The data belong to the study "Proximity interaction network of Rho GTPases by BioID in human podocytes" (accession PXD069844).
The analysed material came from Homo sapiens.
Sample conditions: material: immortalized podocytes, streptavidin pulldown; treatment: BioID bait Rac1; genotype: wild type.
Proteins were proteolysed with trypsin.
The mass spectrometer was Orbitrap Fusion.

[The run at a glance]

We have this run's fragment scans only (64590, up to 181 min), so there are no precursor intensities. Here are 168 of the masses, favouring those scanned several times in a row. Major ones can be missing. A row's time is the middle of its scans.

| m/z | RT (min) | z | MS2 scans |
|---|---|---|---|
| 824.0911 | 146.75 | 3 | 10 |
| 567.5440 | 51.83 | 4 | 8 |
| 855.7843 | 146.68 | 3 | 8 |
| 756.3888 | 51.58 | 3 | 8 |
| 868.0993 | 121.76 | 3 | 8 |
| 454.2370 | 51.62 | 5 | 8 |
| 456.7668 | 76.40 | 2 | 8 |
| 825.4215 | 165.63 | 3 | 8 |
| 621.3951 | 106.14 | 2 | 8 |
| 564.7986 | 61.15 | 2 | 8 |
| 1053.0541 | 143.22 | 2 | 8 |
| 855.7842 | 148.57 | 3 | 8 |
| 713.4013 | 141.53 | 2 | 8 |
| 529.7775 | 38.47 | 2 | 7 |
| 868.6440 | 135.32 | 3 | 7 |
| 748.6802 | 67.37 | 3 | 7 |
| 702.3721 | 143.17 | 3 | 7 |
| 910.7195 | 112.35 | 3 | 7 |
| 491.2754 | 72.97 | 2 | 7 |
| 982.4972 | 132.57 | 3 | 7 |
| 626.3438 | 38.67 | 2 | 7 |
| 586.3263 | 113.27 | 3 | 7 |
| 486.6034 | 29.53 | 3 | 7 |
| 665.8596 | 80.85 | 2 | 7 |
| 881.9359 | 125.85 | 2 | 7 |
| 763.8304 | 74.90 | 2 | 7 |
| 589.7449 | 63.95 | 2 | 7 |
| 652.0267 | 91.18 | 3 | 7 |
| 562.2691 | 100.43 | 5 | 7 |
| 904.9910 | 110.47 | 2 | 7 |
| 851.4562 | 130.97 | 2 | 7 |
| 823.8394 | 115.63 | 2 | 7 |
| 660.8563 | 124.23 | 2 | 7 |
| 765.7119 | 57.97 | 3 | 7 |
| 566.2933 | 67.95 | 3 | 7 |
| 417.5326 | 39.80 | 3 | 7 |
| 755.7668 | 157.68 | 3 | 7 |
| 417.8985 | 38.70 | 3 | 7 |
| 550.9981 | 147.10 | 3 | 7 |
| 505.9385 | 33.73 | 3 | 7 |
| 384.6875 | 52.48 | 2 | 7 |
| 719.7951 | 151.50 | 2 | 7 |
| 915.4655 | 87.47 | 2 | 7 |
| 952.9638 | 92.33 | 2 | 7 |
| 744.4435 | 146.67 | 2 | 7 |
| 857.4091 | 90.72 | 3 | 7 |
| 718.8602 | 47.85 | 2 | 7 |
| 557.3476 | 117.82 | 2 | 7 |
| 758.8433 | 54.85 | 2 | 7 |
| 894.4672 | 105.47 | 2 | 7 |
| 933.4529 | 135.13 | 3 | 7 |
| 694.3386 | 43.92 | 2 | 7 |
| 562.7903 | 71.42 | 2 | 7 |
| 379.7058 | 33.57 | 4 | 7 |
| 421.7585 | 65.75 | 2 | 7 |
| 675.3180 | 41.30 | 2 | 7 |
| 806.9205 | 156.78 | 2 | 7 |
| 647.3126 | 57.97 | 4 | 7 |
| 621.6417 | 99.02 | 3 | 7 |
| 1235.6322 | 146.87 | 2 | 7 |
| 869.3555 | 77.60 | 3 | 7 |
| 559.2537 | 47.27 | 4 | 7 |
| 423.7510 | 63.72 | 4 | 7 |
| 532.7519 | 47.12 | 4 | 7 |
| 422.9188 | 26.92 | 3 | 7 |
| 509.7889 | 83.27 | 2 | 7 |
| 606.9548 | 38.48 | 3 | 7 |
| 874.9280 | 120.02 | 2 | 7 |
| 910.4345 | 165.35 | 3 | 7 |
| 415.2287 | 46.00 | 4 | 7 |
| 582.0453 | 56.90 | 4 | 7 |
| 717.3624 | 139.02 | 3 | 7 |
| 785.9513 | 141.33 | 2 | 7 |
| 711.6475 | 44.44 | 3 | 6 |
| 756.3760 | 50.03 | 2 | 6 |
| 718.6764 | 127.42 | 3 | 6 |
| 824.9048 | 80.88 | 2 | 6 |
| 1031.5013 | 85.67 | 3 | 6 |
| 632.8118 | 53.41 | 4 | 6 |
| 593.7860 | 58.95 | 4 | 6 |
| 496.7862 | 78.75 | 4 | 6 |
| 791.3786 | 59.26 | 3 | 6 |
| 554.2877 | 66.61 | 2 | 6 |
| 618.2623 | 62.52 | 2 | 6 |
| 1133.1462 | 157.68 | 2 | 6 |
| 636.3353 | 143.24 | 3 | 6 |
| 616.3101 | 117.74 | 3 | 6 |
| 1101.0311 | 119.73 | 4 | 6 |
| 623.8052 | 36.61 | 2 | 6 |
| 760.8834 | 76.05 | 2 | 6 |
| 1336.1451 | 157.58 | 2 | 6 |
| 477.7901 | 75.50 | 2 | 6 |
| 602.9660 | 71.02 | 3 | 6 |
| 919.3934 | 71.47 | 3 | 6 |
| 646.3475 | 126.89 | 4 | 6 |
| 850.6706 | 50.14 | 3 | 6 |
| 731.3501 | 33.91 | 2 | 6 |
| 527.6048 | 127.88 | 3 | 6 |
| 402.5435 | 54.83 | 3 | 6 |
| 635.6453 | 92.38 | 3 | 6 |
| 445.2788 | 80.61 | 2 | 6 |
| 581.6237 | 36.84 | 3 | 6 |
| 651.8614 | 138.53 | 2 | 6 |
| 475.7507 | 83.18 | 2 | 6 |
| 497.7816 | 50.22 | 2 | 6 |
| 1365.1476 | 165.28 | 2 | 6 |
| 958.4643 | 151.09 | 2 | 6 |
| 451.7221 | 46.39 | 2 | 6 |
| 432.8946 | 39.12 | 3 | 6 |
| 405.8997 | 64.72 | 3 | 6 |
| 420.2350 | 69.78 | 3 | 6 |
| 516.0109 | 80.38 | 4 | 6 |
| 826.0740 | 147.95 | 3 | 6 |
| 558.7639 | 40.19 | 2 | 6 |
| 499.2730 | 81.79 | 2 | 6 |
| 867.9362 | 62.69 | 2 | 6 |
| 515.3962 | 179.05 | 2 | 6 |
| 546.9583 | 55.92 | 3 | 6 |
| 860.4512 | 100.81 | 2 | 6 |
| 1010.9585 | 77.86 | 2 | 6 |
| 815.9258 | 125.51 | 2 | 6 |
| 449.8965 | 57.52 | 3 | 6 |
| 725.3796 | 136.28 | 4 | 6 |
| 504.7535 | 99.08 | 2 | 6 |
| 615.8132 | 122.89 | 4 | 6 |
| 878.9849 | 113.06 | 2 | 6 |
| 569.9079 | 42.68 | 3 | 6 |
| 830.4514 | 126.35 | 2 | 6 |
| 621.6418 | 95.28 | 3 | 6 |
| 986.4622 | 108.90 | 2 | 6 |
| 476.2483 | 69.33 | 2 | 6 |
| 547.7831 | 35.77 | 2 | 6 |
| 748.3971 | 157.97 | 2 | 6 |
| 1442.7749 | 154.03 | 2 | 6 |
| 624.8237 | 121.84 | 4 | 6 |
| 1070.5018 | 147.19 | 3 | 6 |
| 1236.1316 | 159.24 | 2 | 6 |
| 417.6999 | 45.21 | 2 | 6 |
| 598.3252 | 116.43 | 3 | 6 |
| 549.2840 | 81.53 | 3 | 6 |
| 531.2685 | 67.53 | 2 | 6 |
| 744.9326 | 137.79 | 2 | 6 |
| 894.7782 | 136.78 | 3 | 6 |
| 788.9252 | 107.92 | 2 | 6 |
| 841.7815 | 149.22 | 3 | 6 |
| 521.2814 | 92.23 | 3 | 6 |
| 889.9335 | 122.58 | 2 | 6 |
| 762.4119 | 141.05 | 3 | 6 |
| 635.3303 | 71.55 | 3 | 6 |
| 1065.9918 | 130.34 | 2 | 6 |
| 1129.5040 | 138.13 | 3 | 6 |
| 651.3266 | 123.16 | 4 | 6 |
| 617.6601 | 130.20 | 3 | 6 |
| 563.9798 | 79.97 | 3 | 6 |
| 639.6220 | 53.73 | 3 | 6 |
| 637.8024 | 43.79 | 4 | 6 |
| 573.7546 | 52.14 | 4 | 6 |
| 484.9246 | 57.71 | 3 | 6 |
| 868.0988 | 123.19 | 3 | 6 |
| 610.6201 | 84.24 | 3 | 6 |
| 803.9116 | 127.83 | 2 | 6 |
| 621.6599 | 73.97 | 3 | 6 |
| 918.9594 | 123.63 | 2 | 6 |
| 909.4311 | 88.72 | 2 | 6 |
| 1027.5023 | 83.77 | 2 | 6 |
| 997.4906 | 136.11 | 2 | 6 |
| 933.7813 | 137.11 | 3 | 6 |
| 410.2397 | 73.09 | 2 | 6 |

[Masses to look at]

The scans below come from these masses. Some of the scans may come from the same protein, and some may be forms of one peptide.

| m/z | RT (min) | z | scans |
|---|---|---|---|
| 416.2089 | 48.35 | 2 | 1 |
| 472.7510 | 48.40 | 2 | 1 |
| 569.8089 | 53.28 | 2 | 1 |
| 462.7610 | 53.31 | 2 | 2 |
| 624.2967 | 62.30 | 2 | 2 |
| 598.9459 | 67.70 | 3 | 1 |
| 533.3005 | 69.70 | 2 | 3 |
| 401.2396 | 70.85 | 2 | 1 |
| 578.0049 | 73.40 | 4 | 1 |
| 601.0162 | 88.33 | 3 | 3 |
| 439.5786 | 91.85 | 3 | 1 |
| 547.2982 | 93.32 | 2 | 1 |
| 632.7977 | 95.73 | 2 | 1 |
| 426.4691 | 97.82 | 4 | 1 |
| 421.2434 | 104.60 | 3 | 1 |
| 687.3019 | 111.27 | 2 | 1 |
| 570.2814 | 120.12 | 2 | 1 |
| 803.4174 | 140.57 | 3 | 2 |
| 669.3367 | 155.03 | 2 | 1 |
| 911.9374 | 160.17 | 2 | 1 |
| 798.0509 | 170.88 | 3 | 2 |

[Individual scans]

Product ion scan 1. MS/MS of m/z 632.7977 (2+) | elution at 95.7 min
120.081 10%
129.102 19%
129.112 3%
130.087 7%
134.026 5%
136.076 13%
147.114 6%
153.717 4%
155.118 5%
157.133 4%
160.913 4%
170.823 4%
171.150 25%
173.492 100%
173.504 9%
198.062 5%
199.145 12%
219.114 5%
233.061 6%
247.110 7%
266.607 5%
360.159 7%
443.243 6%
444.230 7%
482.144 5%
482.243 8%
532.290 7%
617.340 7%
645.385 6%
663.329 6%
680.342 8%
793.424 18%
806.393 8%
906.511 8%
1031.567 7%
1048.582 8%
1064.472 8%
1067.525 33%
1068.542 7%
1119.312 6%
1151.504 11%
Fragment matches: 129.102 -> y1-H2O | 130.087 -> y1-NH3 | 147.114 -> y1 | 443.243 -> y3-H2O | 444.230 -> y3-NH3 | 532.290 -> y4 | 806.393 -> y6 | 1064.472 -> y8 | 1151.504 -> y9
Plausible peptides:
* ISEEC[Carboxymethyl]IAQWK (probable)
Source protein: Tyrosine--tRNA ligase, cytoplasmic (YARS1, P54577)

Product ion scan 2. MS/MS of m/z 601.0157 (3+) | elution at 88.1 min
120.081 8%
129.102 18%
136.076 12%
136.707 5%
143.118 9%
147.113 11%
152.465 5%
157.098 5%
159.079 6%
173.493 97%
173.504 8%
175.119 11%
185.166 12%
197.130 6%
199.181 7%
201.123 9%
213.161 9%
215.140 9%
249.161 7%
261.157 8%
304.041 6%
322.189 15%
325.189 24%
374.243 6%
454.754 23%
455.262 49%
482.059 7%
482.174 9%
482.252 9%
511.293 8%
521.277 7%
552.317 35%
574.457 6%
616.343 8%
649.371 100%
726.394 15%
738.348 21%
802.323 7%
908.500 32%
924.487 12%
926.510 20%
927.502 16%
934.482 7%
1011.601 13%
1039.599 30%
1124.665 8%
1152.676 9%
Fragment matches: 120.081 -> b2-NH3²⁺ | 129.102 -> y1-H2O | 147.113 -> y1 | 159.079 -> AS internal | 201.123 -> LS internal | 261.157 -> y3 | 325.189 -> y7²⁺ | 454.754 -> b10-H2O²⁺ | 455.262 -> y5 | 552.317 -> y6 | 649.371 -> y7 | 726.394 -> b8 | 908.500 -> b10-H2O | 926.510 -> b10 | 1011.601 -> a11 | 1039.599 -> b11 | 1152.676 -> b12
Plausible peptides:
* VRPASTGGLSLLPPPPGGK (confident)
Source protein: Adaptin ear-binding coat-associated protein 2 (NECAP2, Q9NVZ3)

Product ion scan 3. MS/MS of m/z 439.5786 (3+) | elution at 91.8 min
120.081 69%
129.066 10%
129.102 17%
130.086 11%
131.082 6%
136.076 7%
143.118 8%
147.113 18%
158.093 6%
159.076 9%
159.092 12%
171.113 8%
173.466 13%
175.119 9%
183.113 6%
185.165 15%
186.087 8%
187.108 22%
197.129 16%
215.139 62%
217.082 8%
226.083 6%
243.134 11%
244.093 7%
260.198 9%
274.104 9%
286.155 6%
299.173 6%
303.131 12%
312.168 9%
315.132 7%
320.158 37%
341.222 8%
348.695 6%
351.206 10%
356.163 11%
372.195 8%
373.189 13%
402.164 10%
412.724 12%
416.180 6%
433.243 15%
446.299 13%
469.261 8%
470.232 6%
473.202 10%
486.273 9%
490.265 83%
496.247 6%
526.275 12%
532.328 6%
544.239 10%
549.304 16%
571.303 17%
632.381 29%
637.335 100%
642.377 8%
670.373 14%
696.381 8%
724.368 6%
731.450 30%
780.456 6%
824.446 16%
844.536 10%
Fragment matches: 129.102 -> y1-H2O | 130.086 -> y1-NH3 | 131.082 -> a2 | 147.113 -> y1 | 159.076 -> b2 | 159.092 -> imm(W) | 215.139 -> y3-NH3²⁺ | 260.198 -> y2 | 299.173 -> NAI internal | 315.132 -> ENA internal | 402.164 -> b4 | 446.299 -> y3 | 473.202 -> b5 | 486.273 -> WK[Carboxymethyl]I internal | 632.381 -> y4 | 731.450 -> y5 | 844.536 -> y6
Plausible peptides:
* ASENAIVWK[Carboxymethyl]IK (likely)
Source protein: AP-2 complex subunit mu (AP2M1, Q96CW1), if the peptide is right

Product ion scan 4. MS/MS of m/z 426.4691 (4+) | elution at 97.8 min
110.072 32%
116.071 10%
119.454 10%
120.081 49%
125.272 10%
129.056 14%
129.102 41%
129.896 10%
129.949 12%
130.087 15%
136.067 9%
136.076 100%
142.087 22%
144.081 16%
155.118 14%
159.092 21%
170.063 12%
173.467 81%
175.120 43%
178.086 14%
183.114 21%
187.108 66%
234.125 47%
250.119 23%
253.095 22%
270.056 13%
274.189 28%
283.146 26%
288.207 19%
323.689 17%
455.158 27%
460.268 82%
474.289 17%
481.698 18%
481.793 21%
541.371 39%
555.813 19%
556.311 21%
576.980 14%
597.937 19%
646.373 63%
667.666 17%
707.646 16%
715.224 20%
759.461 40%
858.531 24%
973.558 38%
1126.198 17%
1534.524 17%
Fragment matches: 110.072 -> imm(H) | 136.076 -> imm(Y) | 159.092 -> imm(W) | 175.120 -> y1 | 274.189 -> y2 | 323.689 -> y4²⁺ | 455.158 -> SDHD internal | 460.268 -> y3 | 555.813 -> y8²⁺ | 556.311 -> y8²⁺ isotope | 646.373 -> y4 | 759.461 -> y5 | 858.531 -> y6 | 973.558 -> y7
Plausible peptides:
* LNYSDHDVIK[Carboxymethyl]WVR (likely)
Source protein: AP-2 complex subunit mu (AP2M1, Q96CW1), if the peptide is right

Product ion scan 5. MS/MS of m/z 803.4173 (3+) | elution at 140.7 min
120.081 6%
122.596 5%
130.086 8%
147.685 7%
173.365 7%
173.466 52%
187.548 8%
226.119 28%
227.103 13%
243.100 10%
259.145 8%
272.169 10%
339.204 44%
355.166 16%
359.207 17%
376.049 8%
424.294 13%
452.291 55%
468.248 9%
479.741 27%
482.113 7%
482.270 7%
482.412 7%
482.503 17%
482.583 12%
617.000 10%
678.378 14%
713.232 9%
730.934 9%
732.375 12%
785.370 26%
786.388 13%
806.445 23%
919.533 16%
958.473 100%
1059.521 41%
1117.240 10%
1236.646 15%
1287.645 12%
Fragment matches: 226.119 -> b2 | 227.103 -> PE internal | 272.169 -> y2 | 339.204 -> b3 | 355.166 -> PEQ internal | 359.207 -> y3 | 424.294 -> a4 | 452.291 -> b4 | 468.248 -> IPEQ internal | 479.741 -> y8²⁺ | 678.378 -> b6 | 732.375 -> y6 | 806.445 -> b7 | 919.533 -> b8 | 958.473 -> y8 | 1059.521 -> y9 | 1236.646 -> b11 | 1287.645 -> y11
Plausible peptides:
* PQLIPEQITTDITPEC[Carboxymethyl]LVSPR (confident)
Source protein: Fermitin family homolog 2 (FERMT2, Q96AC1)

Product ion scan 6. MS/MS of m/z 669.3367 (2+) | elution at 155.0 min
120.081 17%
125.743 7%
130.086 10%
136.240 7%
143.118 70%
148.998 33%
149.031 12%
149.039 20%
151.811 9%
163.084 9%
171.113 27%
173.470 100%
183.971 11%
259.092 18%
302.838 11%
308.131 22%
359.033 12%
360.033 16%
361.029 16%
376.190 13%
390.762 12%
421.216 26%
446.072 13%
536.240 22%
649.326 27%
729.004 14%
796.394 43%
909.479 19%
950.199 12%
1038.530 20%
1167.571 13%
Fragment matches: 120.081 -> imm(F) | 130.086 -> y1-NH3 | 143.118 -> a2 | 171.113 -> b2 | 259.092 -> EE internal | 308.131 -> y2 | 376.190 -> FLD internal | 421.216 -> y3 | 536.240 -> y4 | 649.326 -> y5 | 796.394 -> y6 | 909.479 -> y7 | 1038.530 -> y8 | 1167.571 -> y9
Plausible peptides:
* GIEELFLDLC[Carboxymethyl]K (confident)
Source protein: Ras-related protein Rab-21 (RAB21, Q9UL25)

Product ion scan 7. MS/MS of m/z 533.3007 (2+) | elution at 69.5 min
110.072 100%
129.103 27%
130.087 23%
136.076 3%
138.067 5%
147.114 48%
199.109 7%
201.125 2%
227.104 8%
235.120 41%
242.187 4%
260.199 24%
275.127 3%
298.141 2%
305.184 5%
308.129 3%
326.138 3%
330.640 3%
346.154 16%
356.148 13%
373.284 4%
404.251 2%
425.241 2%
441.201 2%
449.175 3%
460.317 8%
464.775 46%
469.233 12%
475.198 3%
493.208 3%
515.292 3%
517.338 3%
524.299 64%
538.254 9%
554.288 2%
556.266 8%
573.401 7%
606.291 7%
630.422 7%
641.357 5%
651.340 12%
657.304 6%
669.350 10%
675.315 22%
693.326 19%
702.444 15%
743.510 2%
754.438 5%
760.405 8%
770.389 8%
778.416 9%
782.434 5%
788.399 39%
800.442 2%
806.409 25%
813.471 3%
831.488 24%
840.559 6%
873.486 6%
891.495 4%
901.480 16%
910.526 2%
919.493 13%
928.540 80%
Fragment matches: 110.072 -> imm(H) | 129.103 -> y1-H2O | 130.087 -> y1-NH3 | 147.114 -> y1 | 199.109 -> PE-CO internal | 201.125 -> LS internal | 227.104 -> PE internal | 235.120 -> b2 | 242.187 -> y2-H2O | 260.199 -> y2 | 346.154 -> b3-H2O | 356.148 -> PEE internal | 373.284 -> y3 | 460.317 -> y4 | 464.775 -> y8²⁺ | 469.233 -> PEEL internal | 475.198 -> b4-H2O | 493.208 -> b4 | 524.299 -> parent-H2O²⁺ | 556.266 -> PEELS internal | 573.401 -> y5 | 606.291 -> b5 | 669.350 -> PEELSL internal | 675.315 -> b6-H2O | 693.326 -> b6 | 702.444 -> y6 | 778.416 -> a7 | 788.399 -> b7-H2O | 806.409 -> b7 | 813.471 -> y7-H2O | 831.488 -> y7 | 891.495 -> a8 | 901.480 -> b8-H2O | 910.526 -> y8-H2O | 919.493 -> b8 | 928.540 -> y8
Plausible peptides:
* HPEELSLLK (confident)
Source protein: Fermitin family homolog 2 (FERMT2, Q96AC1)

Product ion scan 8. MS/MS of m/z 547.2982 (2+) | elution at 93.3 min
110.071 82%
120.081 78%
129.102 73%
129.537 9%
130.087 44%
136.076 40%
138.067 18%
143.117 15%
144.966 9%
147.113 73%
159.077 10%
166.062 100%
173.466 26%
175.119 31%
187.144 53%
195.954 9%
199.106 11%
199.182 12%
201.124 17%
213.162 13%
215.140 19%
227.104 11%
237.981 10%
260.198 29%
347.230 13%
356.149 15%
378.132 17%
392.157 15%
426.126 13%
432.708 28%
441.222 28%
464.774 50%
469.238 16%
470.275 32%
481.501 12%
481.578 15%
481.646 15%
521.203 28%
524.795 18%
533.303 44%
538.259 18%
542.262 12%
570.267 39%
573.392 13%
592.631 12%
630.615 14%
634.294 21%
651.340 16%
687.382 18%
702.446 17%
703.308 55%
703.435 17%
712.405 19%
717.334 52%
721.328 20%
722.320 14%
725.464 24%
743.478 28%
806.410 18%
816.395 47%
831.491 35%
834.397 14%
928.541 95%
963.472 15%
Compared with scan 7, the neutral mass is about 27.99 Da heavier. Recurring here: scan 7's y1, y2, y5, y6, y7, y8 and y8²⁺. Shifted by that mass: that scan's b4 to 521.203, b5 to 634.294, b6 to 721.328, b7 to 834.397.
Fragment matches: 110.071 -> imm(H) | 129.102 -> y1-H2O | 130.087 -> y1-NH3 | 138.067 -> a1 | 147.113 -> y1 | 166.062 -> b1 | 201.124 -> LS internal | 227.104 -> PE internal | 260.198 -> y2 | 356.149 -> PEE internal | 392.157 -> b3 | 464.774 -> y8²⁺ | 521.203 -> b4 | 573.392 -> y5 | 634.294 -> b5 | 702.446 -> y6 | 703.308 -> b6-H2O | 721.328 -> b6 | 806.410 -> a7 | 816.395 -> b7-H2O | 831.491 -> y7 | 834.397 -> b7 | 928.541 -> y8
Plausible peptides:
* [Formyl]-HPEELSLLK (probable)
Source protein: Fermitin family homolog 2 (FERMT2, Q96AC1)

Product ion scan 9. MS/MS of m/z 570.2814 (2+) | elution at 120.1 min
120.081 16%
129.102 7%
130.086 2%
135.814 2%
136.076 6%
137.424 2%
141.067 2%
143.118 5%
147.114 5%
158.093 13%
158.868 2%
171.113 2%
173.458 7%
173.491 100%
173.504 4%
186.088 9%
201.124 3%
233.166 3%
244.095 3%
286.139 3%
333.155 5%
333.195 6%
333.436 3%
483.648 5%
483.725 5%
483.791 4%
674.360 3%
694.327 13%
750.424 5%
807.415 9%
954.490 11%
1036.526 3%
Fragment matches: 120.081 -> imm(F) | 129.102 -> y1-H2O | 130.086 -> y1-NH3 | 147.114 -> y1 | 158.093 -> a2 | 186.088 -> b2 | 333.155 -> b3 | 333.195 -> y2 | 694.327 -> y5 | 807.415 -> y6 | 954.490 -> y7
Plausible peptides:
* NAFISC[Carboxymethyl]IWK (confident)
Source protein: Exocyst complex component 1 (EXOC1, Q9NV70)

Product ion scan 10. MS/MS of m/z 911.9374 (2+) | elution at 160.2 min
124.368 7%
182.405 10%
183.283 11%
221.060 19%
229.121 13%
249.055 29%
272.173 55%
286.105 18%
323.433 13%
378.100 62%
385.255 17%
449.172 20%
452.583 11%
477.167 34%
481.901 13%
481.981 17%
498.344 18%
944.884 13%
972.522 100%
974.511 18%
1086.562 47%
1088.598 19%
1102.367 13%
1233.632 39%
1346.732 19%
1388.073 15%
Fragment matches: 221.060 -> a2 | 229.121 -> EV internal | 249.055 -> b2 | 272.173 -> y2 | 378.100 -> b3 | 385.255 -> y3 | 449.172 -> a4 | 477.167 -> b4 | 498.344 -> y4 | 972.522 -> y8 | 1086.562 -> y9 | 1233.632 -> y10 | 1346.732 -> y11
Plausible peptides:
* SC[Carboxymethyl]EVLFNPFDDIIPR (confident)
Source protein: Spliceosome-associated protein CWC27 homolog (CWC27, Q6UX04)

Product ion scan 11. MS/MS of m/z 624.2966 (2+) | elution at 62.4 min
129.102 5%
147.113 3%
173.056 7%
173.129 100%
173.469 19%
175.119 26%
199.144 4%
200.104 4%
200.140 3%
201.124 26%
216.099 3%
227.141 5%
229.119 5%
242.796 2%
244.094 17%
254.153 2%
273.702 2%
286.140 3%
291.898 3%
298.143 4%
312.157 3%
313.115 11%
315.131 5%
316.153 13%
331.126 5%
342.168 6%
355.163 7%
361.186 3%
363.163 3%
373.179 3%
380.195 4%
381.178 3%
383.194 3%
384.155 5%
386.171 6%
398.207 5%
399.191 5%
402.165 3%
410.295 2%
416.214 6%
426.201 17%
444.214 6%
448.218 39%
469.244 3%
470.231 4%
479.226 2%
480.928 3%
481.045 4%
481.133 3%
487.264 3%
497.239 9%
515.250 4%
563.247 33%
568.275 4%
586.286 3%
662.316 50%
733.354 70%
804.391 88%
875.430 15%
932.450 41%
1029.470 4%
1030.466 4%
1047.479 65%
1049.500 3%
Fragment matches: 173.056 -> DG internal | 173.129 -> a2 | 175.119 -> y1 | 200.104 -> GAA internal | 201.124 -> b2 | 229.119 -> LD internal | 244.094 -> DGA internal | 286.140 -> LDG internal | 298.143 -> b3-H2O | 315.131 -> DGAA internal | 316.153 -> b3 | 355.163 -> b4-H2O | 361.186 -> y3 | 373.179 -> b4 | 416.214 -> a5 | 426.201 -> b5-H2O | 444.214 -> b5 | 448.218 -> y4 | 497.239 -> b6-H2O | 515.250 -> b6 | 563.247 -> y5 | 568.275 -> b7-H2O | 586.286 -> b7 | 662.316 -> y6 | 733.354 -> y7 | 804.391 -> y8 | 875.430 -> y9 | 932.450 -> y10 | 1029.470 -> y11-H2O | 1030.466 -> y11-H2O isotope | 1047.479 -> y11
Plausible peptides:
* SLDGAAAVDSADR (confident)
Source protein: Protein 4.1 (EPB41, P11171)

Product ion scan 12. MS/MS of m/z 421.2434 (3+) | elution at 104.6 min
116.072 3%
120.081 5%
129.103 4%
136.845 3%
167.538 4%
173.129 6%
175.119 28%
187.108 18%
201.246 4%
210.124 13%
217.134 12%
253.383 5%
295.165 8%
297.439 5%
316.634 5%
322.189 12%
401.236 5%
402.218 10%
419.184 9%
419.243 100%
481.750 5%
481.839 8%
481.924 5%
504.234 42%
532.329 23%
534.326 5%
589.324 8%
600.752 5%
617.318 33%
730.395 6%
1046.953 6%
Fragment matches: 120.081 -> imm(F) | 175.119 -> y1 | 210.124 -> y3²⁺ | 322.189 -> y2 | 402.218 -> y3-NH3 | 419.243 -> y3 | 504.234 -> b4 | 532.329 -> y4 | 589.324 -> a5 | 617.318 -> b5 | 730.395 -> b6
Plausible peptides:
* TTK[Carboxymethyl]DIILPFR (likely)
Source protein: AP-2 complex subunit mu (AP2M1, Q96CW1), if the peptide is right

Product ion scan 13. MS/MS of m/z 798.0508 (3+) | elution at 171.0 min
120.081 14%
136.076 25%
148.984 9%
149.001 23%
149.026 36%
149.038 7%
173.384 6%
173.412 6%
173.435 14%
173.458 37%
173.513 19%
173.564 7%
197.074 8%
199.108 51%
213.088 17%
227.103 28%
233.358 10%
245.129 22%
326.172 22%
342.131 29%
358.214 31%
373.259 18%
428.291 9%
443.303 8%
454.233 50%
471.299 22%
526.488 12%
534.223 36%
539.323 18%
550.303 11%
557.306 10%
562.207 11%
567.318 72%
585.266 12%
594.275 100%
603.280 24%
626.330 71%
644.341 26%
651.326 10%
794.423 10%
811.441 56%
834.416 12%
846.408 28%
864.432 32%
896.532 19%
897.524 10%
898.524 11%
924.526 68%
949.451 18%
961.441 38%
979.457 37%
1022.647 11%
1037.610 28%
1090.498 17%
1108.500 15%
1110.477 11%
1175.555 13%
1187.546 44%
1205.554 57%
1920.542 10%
Fragment matches: 120.081 -> imm(F) | 358.214 -> b3 | 443.303 -> a4 | 471.299 -> b4 | 585.266 -> y10-H2O²⁺ | 594.275 -> y10²⁺ | 961.441 -> y16²⁺ | 1090.498 -> y9 | 1187.546 -> y10
Plausible peptides:
* IFPLMLSKNC[Carboxymethyl]PDKFSFSAC[Carboxymethyl]K (possible)
Source protein: Cytosolic carboxypeptidase 3 (AGBL3, Q8NEM8), if the peptide is right

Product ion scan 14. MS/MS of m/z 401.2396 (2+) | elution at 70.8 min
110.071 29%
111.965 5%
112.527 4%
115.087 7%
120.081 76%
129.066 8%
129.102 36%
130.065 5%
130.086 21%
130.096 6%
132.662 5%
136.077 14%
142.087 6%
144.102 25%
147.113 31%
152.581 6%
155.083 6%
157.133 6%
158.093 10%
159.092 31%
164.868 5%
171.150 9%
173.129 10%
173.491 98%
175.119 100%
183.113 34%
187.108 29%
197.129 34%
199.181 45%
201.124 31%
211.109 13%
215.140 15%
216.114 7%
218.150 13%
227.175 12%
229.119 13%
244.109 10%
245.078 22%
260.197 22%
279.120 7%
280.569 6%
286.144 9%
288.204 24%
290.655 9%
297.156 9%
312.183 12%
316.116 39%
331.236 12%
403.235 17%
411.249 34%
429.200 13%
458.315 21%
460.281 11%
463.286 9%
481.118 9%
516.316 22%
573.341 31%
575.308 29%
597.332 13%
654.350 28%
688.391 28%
Fragment matches: 129.102 -> y1-H2O | 130.086 -> y1-NH3 | 147.113 -> y1 | 199.181 -> a2 | 227.175 -> b2 | 260.197 -> y2 | 331.236 -> y3 | 460.281 -> y4 | 575.308 -> y5 | 688.391 -> y6
Plausible peptides:
* LLDEALK (confident)
Source protein: Exocyst complex component 1 (EXOC1, Q9NV70) (or a close relative)

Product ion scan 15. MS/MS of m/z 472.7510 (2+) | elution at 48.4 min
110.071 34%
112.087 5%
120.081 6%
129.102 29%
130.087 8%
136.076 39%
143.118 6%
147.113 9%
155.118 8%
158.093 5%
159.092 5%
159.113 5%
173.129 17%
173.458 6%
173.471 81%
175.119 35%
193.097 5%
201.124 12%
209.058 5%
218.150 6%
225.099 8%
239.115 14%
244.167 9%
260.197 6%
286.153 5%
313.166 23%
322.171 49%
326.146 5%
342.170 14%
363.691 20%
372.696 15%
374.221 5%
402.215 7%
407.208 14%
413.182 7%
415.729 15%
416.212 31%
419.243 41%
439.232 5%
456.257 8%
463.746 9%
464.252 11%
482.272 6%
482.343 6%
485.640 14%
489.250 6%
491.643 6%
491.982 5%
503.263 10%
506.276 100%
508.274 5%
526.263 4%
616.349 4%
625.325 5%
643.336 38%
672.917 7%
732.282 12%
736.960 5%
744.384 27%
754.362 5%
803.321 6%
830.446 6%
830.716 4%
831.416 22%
Fragment matches: 110.071 -> imm(H) | 112.087 -> imm(R-NH3) | 120.081 -> imm(F) | 158.093 -> y1-NH3 | 173.129 -> a2 | 175.119 -> y1 | 201.124 -> b2 | 225.099 -> HS internal | 239.115 -> TH internal | 313.166 -> y5-H2O²⁺ | 322.171 -> y5²⁺ | 326.146 -> STH internal | 363.691 -> y6-H2O²⁺ | 372.696 -> y6²⁺ | 402.215 -> y3-NH3 | 407.208 -> y7-H2O²⁺ | 413.182 -> STHS internal | 416.212 -> y7²⁺ | 419.243 -> y3 | 439.232 -> b4 | 463.746 -> parent-H2O²⁺ | 464.252 -> parent-H2O²⁺ isotope | 489.250 -> y4-NH3 | 506.276 -> y4 | 526.263 -> b5 | 625.325 -> y5-H2O | 643.336 -> y5 | 744.384 -> y6 | 831.416 -> y7
Plausible peptides:
* LSTHSPFR (confident)
Source protein: Protein 4.1 (EPB41, P11171)

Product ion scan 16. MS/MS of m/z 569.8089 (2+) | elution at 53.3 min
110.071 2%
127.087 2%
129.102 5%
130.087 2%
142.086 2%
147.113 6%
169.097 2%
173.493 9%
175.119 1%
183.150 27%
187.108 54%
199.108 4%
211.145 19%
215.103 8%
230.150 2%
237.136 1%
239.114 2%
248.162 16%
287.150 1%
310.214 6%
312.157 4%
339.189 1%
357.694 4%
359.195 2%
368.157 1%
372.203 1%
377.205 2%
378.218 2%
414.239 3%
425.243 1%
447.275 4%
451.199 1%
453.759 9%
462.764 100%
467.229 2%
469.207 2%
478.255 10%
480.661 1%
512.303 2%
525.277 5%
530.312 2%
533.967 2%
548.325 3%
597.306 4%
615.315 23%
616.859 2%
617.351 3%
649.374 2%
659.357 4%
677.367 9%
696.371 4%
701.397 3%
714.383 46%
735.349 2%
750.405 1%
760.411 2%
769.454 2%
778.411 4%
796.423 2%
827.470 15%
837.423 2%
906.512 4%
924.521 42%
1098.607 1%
Fragment matches: 110.071 -> imm(H) | 129.102 -> y1-H2O | 130.087 -> y1-NH3 | 147.113 -> y1 | 183.150 -> PI-CO internal | 187.108 -> a2 | 211.145 -> PI internal | 215.103 -> b2 | 230.150 -> y2-H2O | 237.136 -> VH internal | 239.114 -> HT internal | 248.162 -> y2 | 310.214 -> VPI internal | 312.157 -> b3 | 357.694 -> y6²⁺ | 359.195 -> y3-H2O | 368.157 -> HTE internal | 377.205 -> y3 | 414.239 -> y7²⁺ | 425.243 -> b4 | 447.275 -> PIVH internal | 453.759 -> y8-H2O²⁺ | 462.764 -> y8²⁺ | 467.229 -> VHTE internal | 469.207 -> HTET internal | 478.255 -> y4 | 512.303 -> y9²⁺ | 548.325 -> PIVHT internal | 597.306 -> y5-H2O | 615.315 -> y5 | 677.367 -> PIVHTE internal | 696.371 -> y6-H2O | 714.383 -> y6 | 827.470 -> y7 | 906.512 -> y8-H2O | 924.521 -> y8
Plausible peptides:
* DVPIVHTETK (confident)
Source protein: Protein 4.1 (EPB41, P11171)

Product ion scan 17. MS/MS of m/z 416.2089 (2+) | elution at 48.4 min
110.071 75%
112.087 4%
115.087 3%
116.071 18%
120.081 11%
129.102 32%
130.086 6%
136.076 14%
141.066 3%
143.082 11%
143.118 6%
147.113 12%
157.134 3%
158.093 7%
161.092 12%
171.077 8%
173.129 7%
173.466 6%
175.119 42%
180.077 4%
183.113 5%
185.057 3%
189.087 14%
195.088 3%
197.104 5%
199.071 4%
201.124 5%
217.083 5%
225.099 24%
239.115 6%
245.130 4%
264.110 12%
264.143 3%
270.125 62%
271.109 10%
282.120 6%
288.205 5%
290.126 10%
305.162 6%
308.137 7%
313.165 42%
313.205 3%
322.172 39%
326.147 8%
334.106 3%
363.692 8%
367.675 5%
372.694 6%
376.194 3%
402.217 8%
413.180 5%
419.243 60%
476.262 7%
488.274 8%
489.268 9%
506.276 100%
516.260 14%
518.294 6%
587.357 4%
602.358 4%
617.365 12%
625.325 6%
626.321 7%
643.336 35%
Relative to scan 15, this peptide measures about 113.08 Da lighter. Recurring here: scan 15's y1, y3, y4, y5, y5²⁺ and y6²⁺. Moved by the same mass: that scan's b4 to 326.147 (b3 here), b5 to 413.180 (b4 here).
Fragment matches: 110.071 -> imm(H) | 112.087 -> imm(R-NH3) | 120.081 -> imm(F) | 158.093 -> y1-NH3 | 161.092 -> a2 | 171.077 -> b2-H2O | 175.119 -> y1 | 189.087 -> b2 | 197.104 -> HS-CO internal | 225.099 -> HS internal | 239.115 -> TH internal | 245.130 -> y4-NH3²⁺ | 305.162 -> y2-NH3 | 308.137 -> b3-H2O | 313.165 -> y5-H2O²⁺ | 322.172 -> y5²⁺ | 326.147 -> b3 | 363.692 -> y6-H2O²⁺ | 372.694 -> y6²⁺ | 402.217 -> y3-NH3 | 413.180 -> b4 | 419.243 -> y3 | 506.276 -> y4 | 625.325 -> y5-H2O | 643.336 -> y5
Plausible peptides:
* STHSPFR (confident)
Source protein: Protein 4.1 (EPB41, P11171) (or a close relative)

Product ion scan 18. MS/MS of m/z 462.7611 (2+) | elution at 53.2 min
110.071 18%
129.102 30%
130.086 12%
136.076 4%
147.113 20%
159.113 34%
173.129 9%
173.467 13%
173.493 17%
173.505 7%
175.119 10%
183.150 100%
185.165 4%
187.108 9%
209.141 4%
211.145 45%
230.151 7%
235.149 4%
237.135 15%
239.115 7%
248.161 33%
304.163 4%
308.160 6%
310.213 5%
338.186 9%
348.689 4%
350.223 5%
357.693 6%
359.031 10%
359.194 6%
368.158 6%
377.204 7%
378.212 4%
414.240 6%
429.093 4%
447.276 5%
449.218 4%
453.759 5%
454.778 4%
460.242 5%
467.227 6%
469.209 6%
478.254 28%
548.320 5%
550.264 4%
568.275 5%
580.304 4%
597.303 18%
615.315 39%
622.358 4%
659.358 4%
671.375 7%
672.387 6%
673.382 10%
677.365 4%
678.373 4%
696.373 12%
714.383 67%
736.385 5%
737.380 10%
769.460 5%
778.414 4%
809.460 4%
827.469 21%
Compared with scan 16, this peptide measures about 214.10 Da lighter. Recurring here: scan 16's y2, y3, y4, y5, y6, y6²⁺, y7 and y7²⁺. Moved by the same mass: that scan's b4 to 211.145 (b2 here).
Fragment matches: 110.071 -> imm(H) | 129.102 -> y1-H2O | 130.086 -> y1-NH3 | 147.113 -> y1 | 183.150 -> a2 | 209.141 -> VH-CO internal | 211.145 -> b2 | 230.151 -> y2-H2O | 237.135 -> VH internal | 239.115 -> HT internal | 248.161 -> y2 | 308.160 -> y5²⁺ | 310.213 -> b3 | 338.186 -> VHT internal | 348.689 -> y6-H2O²⁺ | 350.223 -> IVH internal | 357.693 -> y6²⁺ | 359.194 -> y3-H2O | 368.158 -> HTE internal | 377.204 -> y3 | 414.240 -> y7²⁺ | 447.276 -> b4 | 453.759 -> parent-H2O²⁺ | 460.242 -> y4-H2O | 467.227 -> VHTE internal | 469.209 -> HTET internal | 478.254 -> y4 | 548.320 -> b5 | 597.303 -> y5-H2O | 615.315 -> y5 | 659.358 -> b6-H2O | 677.365 -> b6 | 696.373 -> y6-H2O | 714.383 -> y6 | 778.414 -> b7 | 809.460 -> y7-H2O | 827.469 -> y7
Plausible peptides:
* PIVHTETK (confident)
Source protein: Protein 4.1 (EPB41, P11171)

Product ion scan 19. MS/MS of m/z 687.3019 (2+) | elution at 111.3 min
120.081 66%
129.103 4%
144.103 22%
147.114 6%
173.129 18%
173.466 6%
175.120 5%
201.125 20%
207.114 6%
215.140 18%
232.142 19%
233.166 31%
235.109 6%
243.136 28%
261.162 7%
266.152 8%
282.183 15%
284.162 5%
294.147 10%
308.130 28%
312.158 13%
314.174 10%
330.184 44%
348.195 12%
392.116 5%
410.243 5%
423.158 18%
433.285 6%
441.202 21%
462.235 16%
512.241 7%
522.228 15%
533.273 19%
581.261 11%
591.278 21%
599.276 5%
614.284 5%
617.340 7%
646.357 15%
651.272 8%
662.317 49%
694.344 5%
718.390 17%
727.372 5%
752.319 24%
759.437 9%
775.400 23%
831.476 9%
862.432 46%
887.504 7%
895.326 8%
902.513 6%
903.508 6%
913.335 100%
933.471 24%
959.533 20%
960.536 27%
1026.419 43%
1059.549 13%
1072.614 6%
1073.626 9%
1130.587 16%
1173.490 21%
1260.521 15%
Fragment matches: 120.081 -> imm(F) | 129.103 -> y1-H2O | 147.114 -> y1 | 173.129 -> a2 | 201.125 -> b2 | 207.114 -> SF-CO internal | 233.166 -> FI-CO internal | 235.109 -> SF internal | 261.162 -> FI internal | 308.130 -> y2 | 330.184 -> b3-H2O | 348.195 -> b3 | 392.116 -> C[Carboxymethyl]TE internal | 423.158 -> y3 | 522.228 -> y4 | 651.272 -> y5 | 752.319 -> y6 | 895.326 -> y7-H2O | 913.335 -> y7 | 1026.419 -> y8 | 1173.490 -> y9 | 1260.521 -> y10
Plausible peptides:
* LSFIC[Carboxymethyl]TEVDC[Carboxymethyl]K (confident)
Source protein: Fermitin family homolog 2 (FERMT2, Q96AC1)

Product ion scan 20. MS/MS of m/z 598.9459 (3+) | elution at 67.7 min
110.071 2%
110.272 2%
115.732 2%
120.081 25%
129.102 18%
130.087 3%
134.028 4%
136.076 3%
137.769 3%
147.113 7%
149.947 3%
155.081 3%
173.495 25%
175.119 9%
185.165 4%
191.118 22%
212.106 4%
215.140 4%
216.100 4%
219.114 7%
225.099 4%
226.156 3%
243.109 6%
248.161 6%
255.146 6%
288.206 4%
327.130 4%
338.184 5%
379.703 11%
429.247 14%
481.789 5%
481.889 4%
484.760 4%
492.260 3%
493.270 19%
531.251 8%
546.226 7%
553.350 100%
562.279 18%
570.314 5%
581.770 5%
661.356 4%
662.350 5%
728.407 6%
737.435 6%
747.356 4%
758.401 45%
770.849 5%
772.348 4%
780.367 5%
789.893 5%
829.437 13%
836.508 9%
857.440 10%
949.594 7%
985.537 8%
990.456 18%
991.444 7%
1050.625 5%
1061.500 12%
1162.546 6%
Fragment matches: 110.071 -> imm(H) | 120.081 -> imm(F) | 136.076 -> imm(Y) | 175.119 -> y1 | 191.118 -> a2 | 219.114 -> b2 | 338.184 -> y2 | 379.703 -> y6²⁺ | 531.251 -> y9²⁺ | 562.279 -> y4 | 581.770 -> y10²⁺ | 661.356 -> y5 | 758.401 -> y6 | 780.367 -> y14-NH3²⁺ | 829.437 -> y7 | 990.456 -> y8 | 1061.500 -> y9 | 1162.546 -> y10
Plausible peptides:
* AFQNTATAC[Carboxymethyl]APVSHYR (confident)
Source protein: Phosphorylated adapter RNA export protein (PHAX, Q9H814)

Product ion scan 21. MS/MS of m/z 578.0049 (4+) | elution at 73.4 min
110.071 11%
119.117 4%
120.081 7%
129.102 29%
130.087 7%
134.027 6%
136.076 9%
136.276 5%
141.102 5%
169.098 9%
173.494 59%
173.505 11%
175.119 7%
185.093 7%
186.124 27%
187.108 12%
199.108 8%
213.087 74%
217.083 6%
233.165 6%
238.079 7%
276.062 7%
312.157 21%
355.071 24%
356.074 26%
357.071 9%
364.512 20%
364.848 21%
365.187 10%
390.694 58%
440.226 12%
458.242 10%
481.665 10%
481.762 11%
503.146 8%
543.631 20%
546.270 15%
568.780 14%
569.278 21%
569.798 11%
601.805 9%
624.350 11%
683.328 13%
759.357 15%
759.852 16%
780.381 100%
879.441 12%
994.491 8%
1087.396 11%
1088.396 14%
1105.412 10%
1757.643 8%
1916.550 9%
Fragment matches: 110.071 -> imm(H) | 175.119 -> y1 | 217.083 -> a2 | 312.157 -> PDV internal | 364.512 -> y10³⁺ | 364.848 -> y10³⁺ isotope | 390.694 -> y7²⁺ | 440.226 -> y8²⁺ | 503.146 -> PEDC[Carboxymethyl] internal | 546.270 -> y10²⁺ | 683.328 -> y6 | 780.381 -> y7 | 879.441 -> y8 | 994.491 -> y9 | 1087.396 -> b9-H2O | 1088.396 -> b9-NH3 | 1105.412 -> b9
Plausible peptides:
* EDETKPEDC[Carboxymethyl]IPDVPGNEHAR (probable)
Source protein: Retinitis pigmentosa 9 protein (RP9, Q8TA86)

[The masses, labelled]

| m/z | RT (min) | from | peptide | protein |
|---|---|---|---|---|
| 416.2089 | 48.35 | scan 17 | STHSPFR | EPB41 (or a close relative) |
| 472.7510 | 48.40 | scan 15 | LSTHSPFR | EPB41 |
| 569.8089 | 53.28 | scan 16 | DVPIVHTETK | EPB41 |
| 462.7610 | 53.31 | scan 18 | PIVHTETK | EPB41 |
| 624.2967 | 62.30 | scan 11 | SLDGAAAVDSADR | EPB41 |
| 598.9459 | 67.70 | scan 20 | AFQNTATAC[Carboxymethyl]APVSHYR | PHAX |
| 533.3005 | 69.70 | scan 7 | HPEELSLLK | FERMT2 |
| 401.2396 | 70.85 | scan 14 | LLDEALK | EXOC1 (or a close relative) |
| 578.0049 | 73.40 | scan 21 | EDETKPEDC[Carboxymethyl]IPDVPGNEHAR | RP9 |
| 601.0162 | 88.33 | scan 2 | VRPASTGGLSLLPPPPGGK | NECAP2 |
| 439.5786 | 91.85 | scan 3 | ASENAIVWK[Carboxymethyl]IK (uncertain) | AP2M1, if the peptide is right |
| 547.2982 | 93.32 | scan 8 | [Formyl]-HPEELSLLK | FERMT2 |
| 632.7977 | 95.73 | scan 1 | ISEEC[Carboxymethyl]IAQWK | YARS1 |
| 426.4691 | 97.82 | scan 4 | LNYSDHDVIK[Carboxymethyl]WVR (uncertain) | AP2M1, if the peptide is right |
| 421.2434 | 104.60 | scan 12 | TTK[Carboxymethyl]DIILPFR (uncertain) | AP2M1, if the peptide is right |
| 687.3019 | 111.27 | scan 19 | LSFIC[Carboxymethyl]TEVDC[Carboxymethyl]K | FERMT2 |
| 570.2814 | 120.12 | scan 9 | NAFISC[Carboxymethyl]IWK | EXOC1 |
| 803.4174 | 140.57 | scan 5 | PQLIPEQITTDITPEC[Carboxymethyl]LVSPR | FERMT2 |
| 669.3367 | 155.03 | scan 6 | GIEELFLDLC[Carboxymethyl]K | RAB21 |
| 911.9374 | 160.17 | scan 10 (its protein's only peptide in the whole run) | SC[Carboxymethyl]EVLFNPFDDIIPR | CWC27 (rests on one peptide) |
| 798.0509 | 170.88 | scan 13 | IFPLMLSKNC[Carboxymethyl]PDKFSFSAC[Carboxymethyl]K (uncertain) | AGBL3, if the peptide is right |

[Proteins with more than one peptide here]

- Scans 5, 7, 8 and 19: 3 peptides of Fermitin family homolog 2 (FERMT2, Q96AC1). These scans cover residues 134-142, 505-525 and 634-644 of its 680 residues.
- Scans 9 and 14: 2 peptides of Exocyst complex component 1 (EXOC1, Q9NV70). These scans cover residues 109-117 and 220-226 of its 894 residues. 1 of the peptides could also come from a close relative.
- Scans 11, 15, 16, 17 and 18: 5 peptides of Protein 4.1 (EPB41, P11171). These scans cover residues 542-554, 708-715 and 754-763 of its 864 residues. 1 of the peptides could also come from a close relative.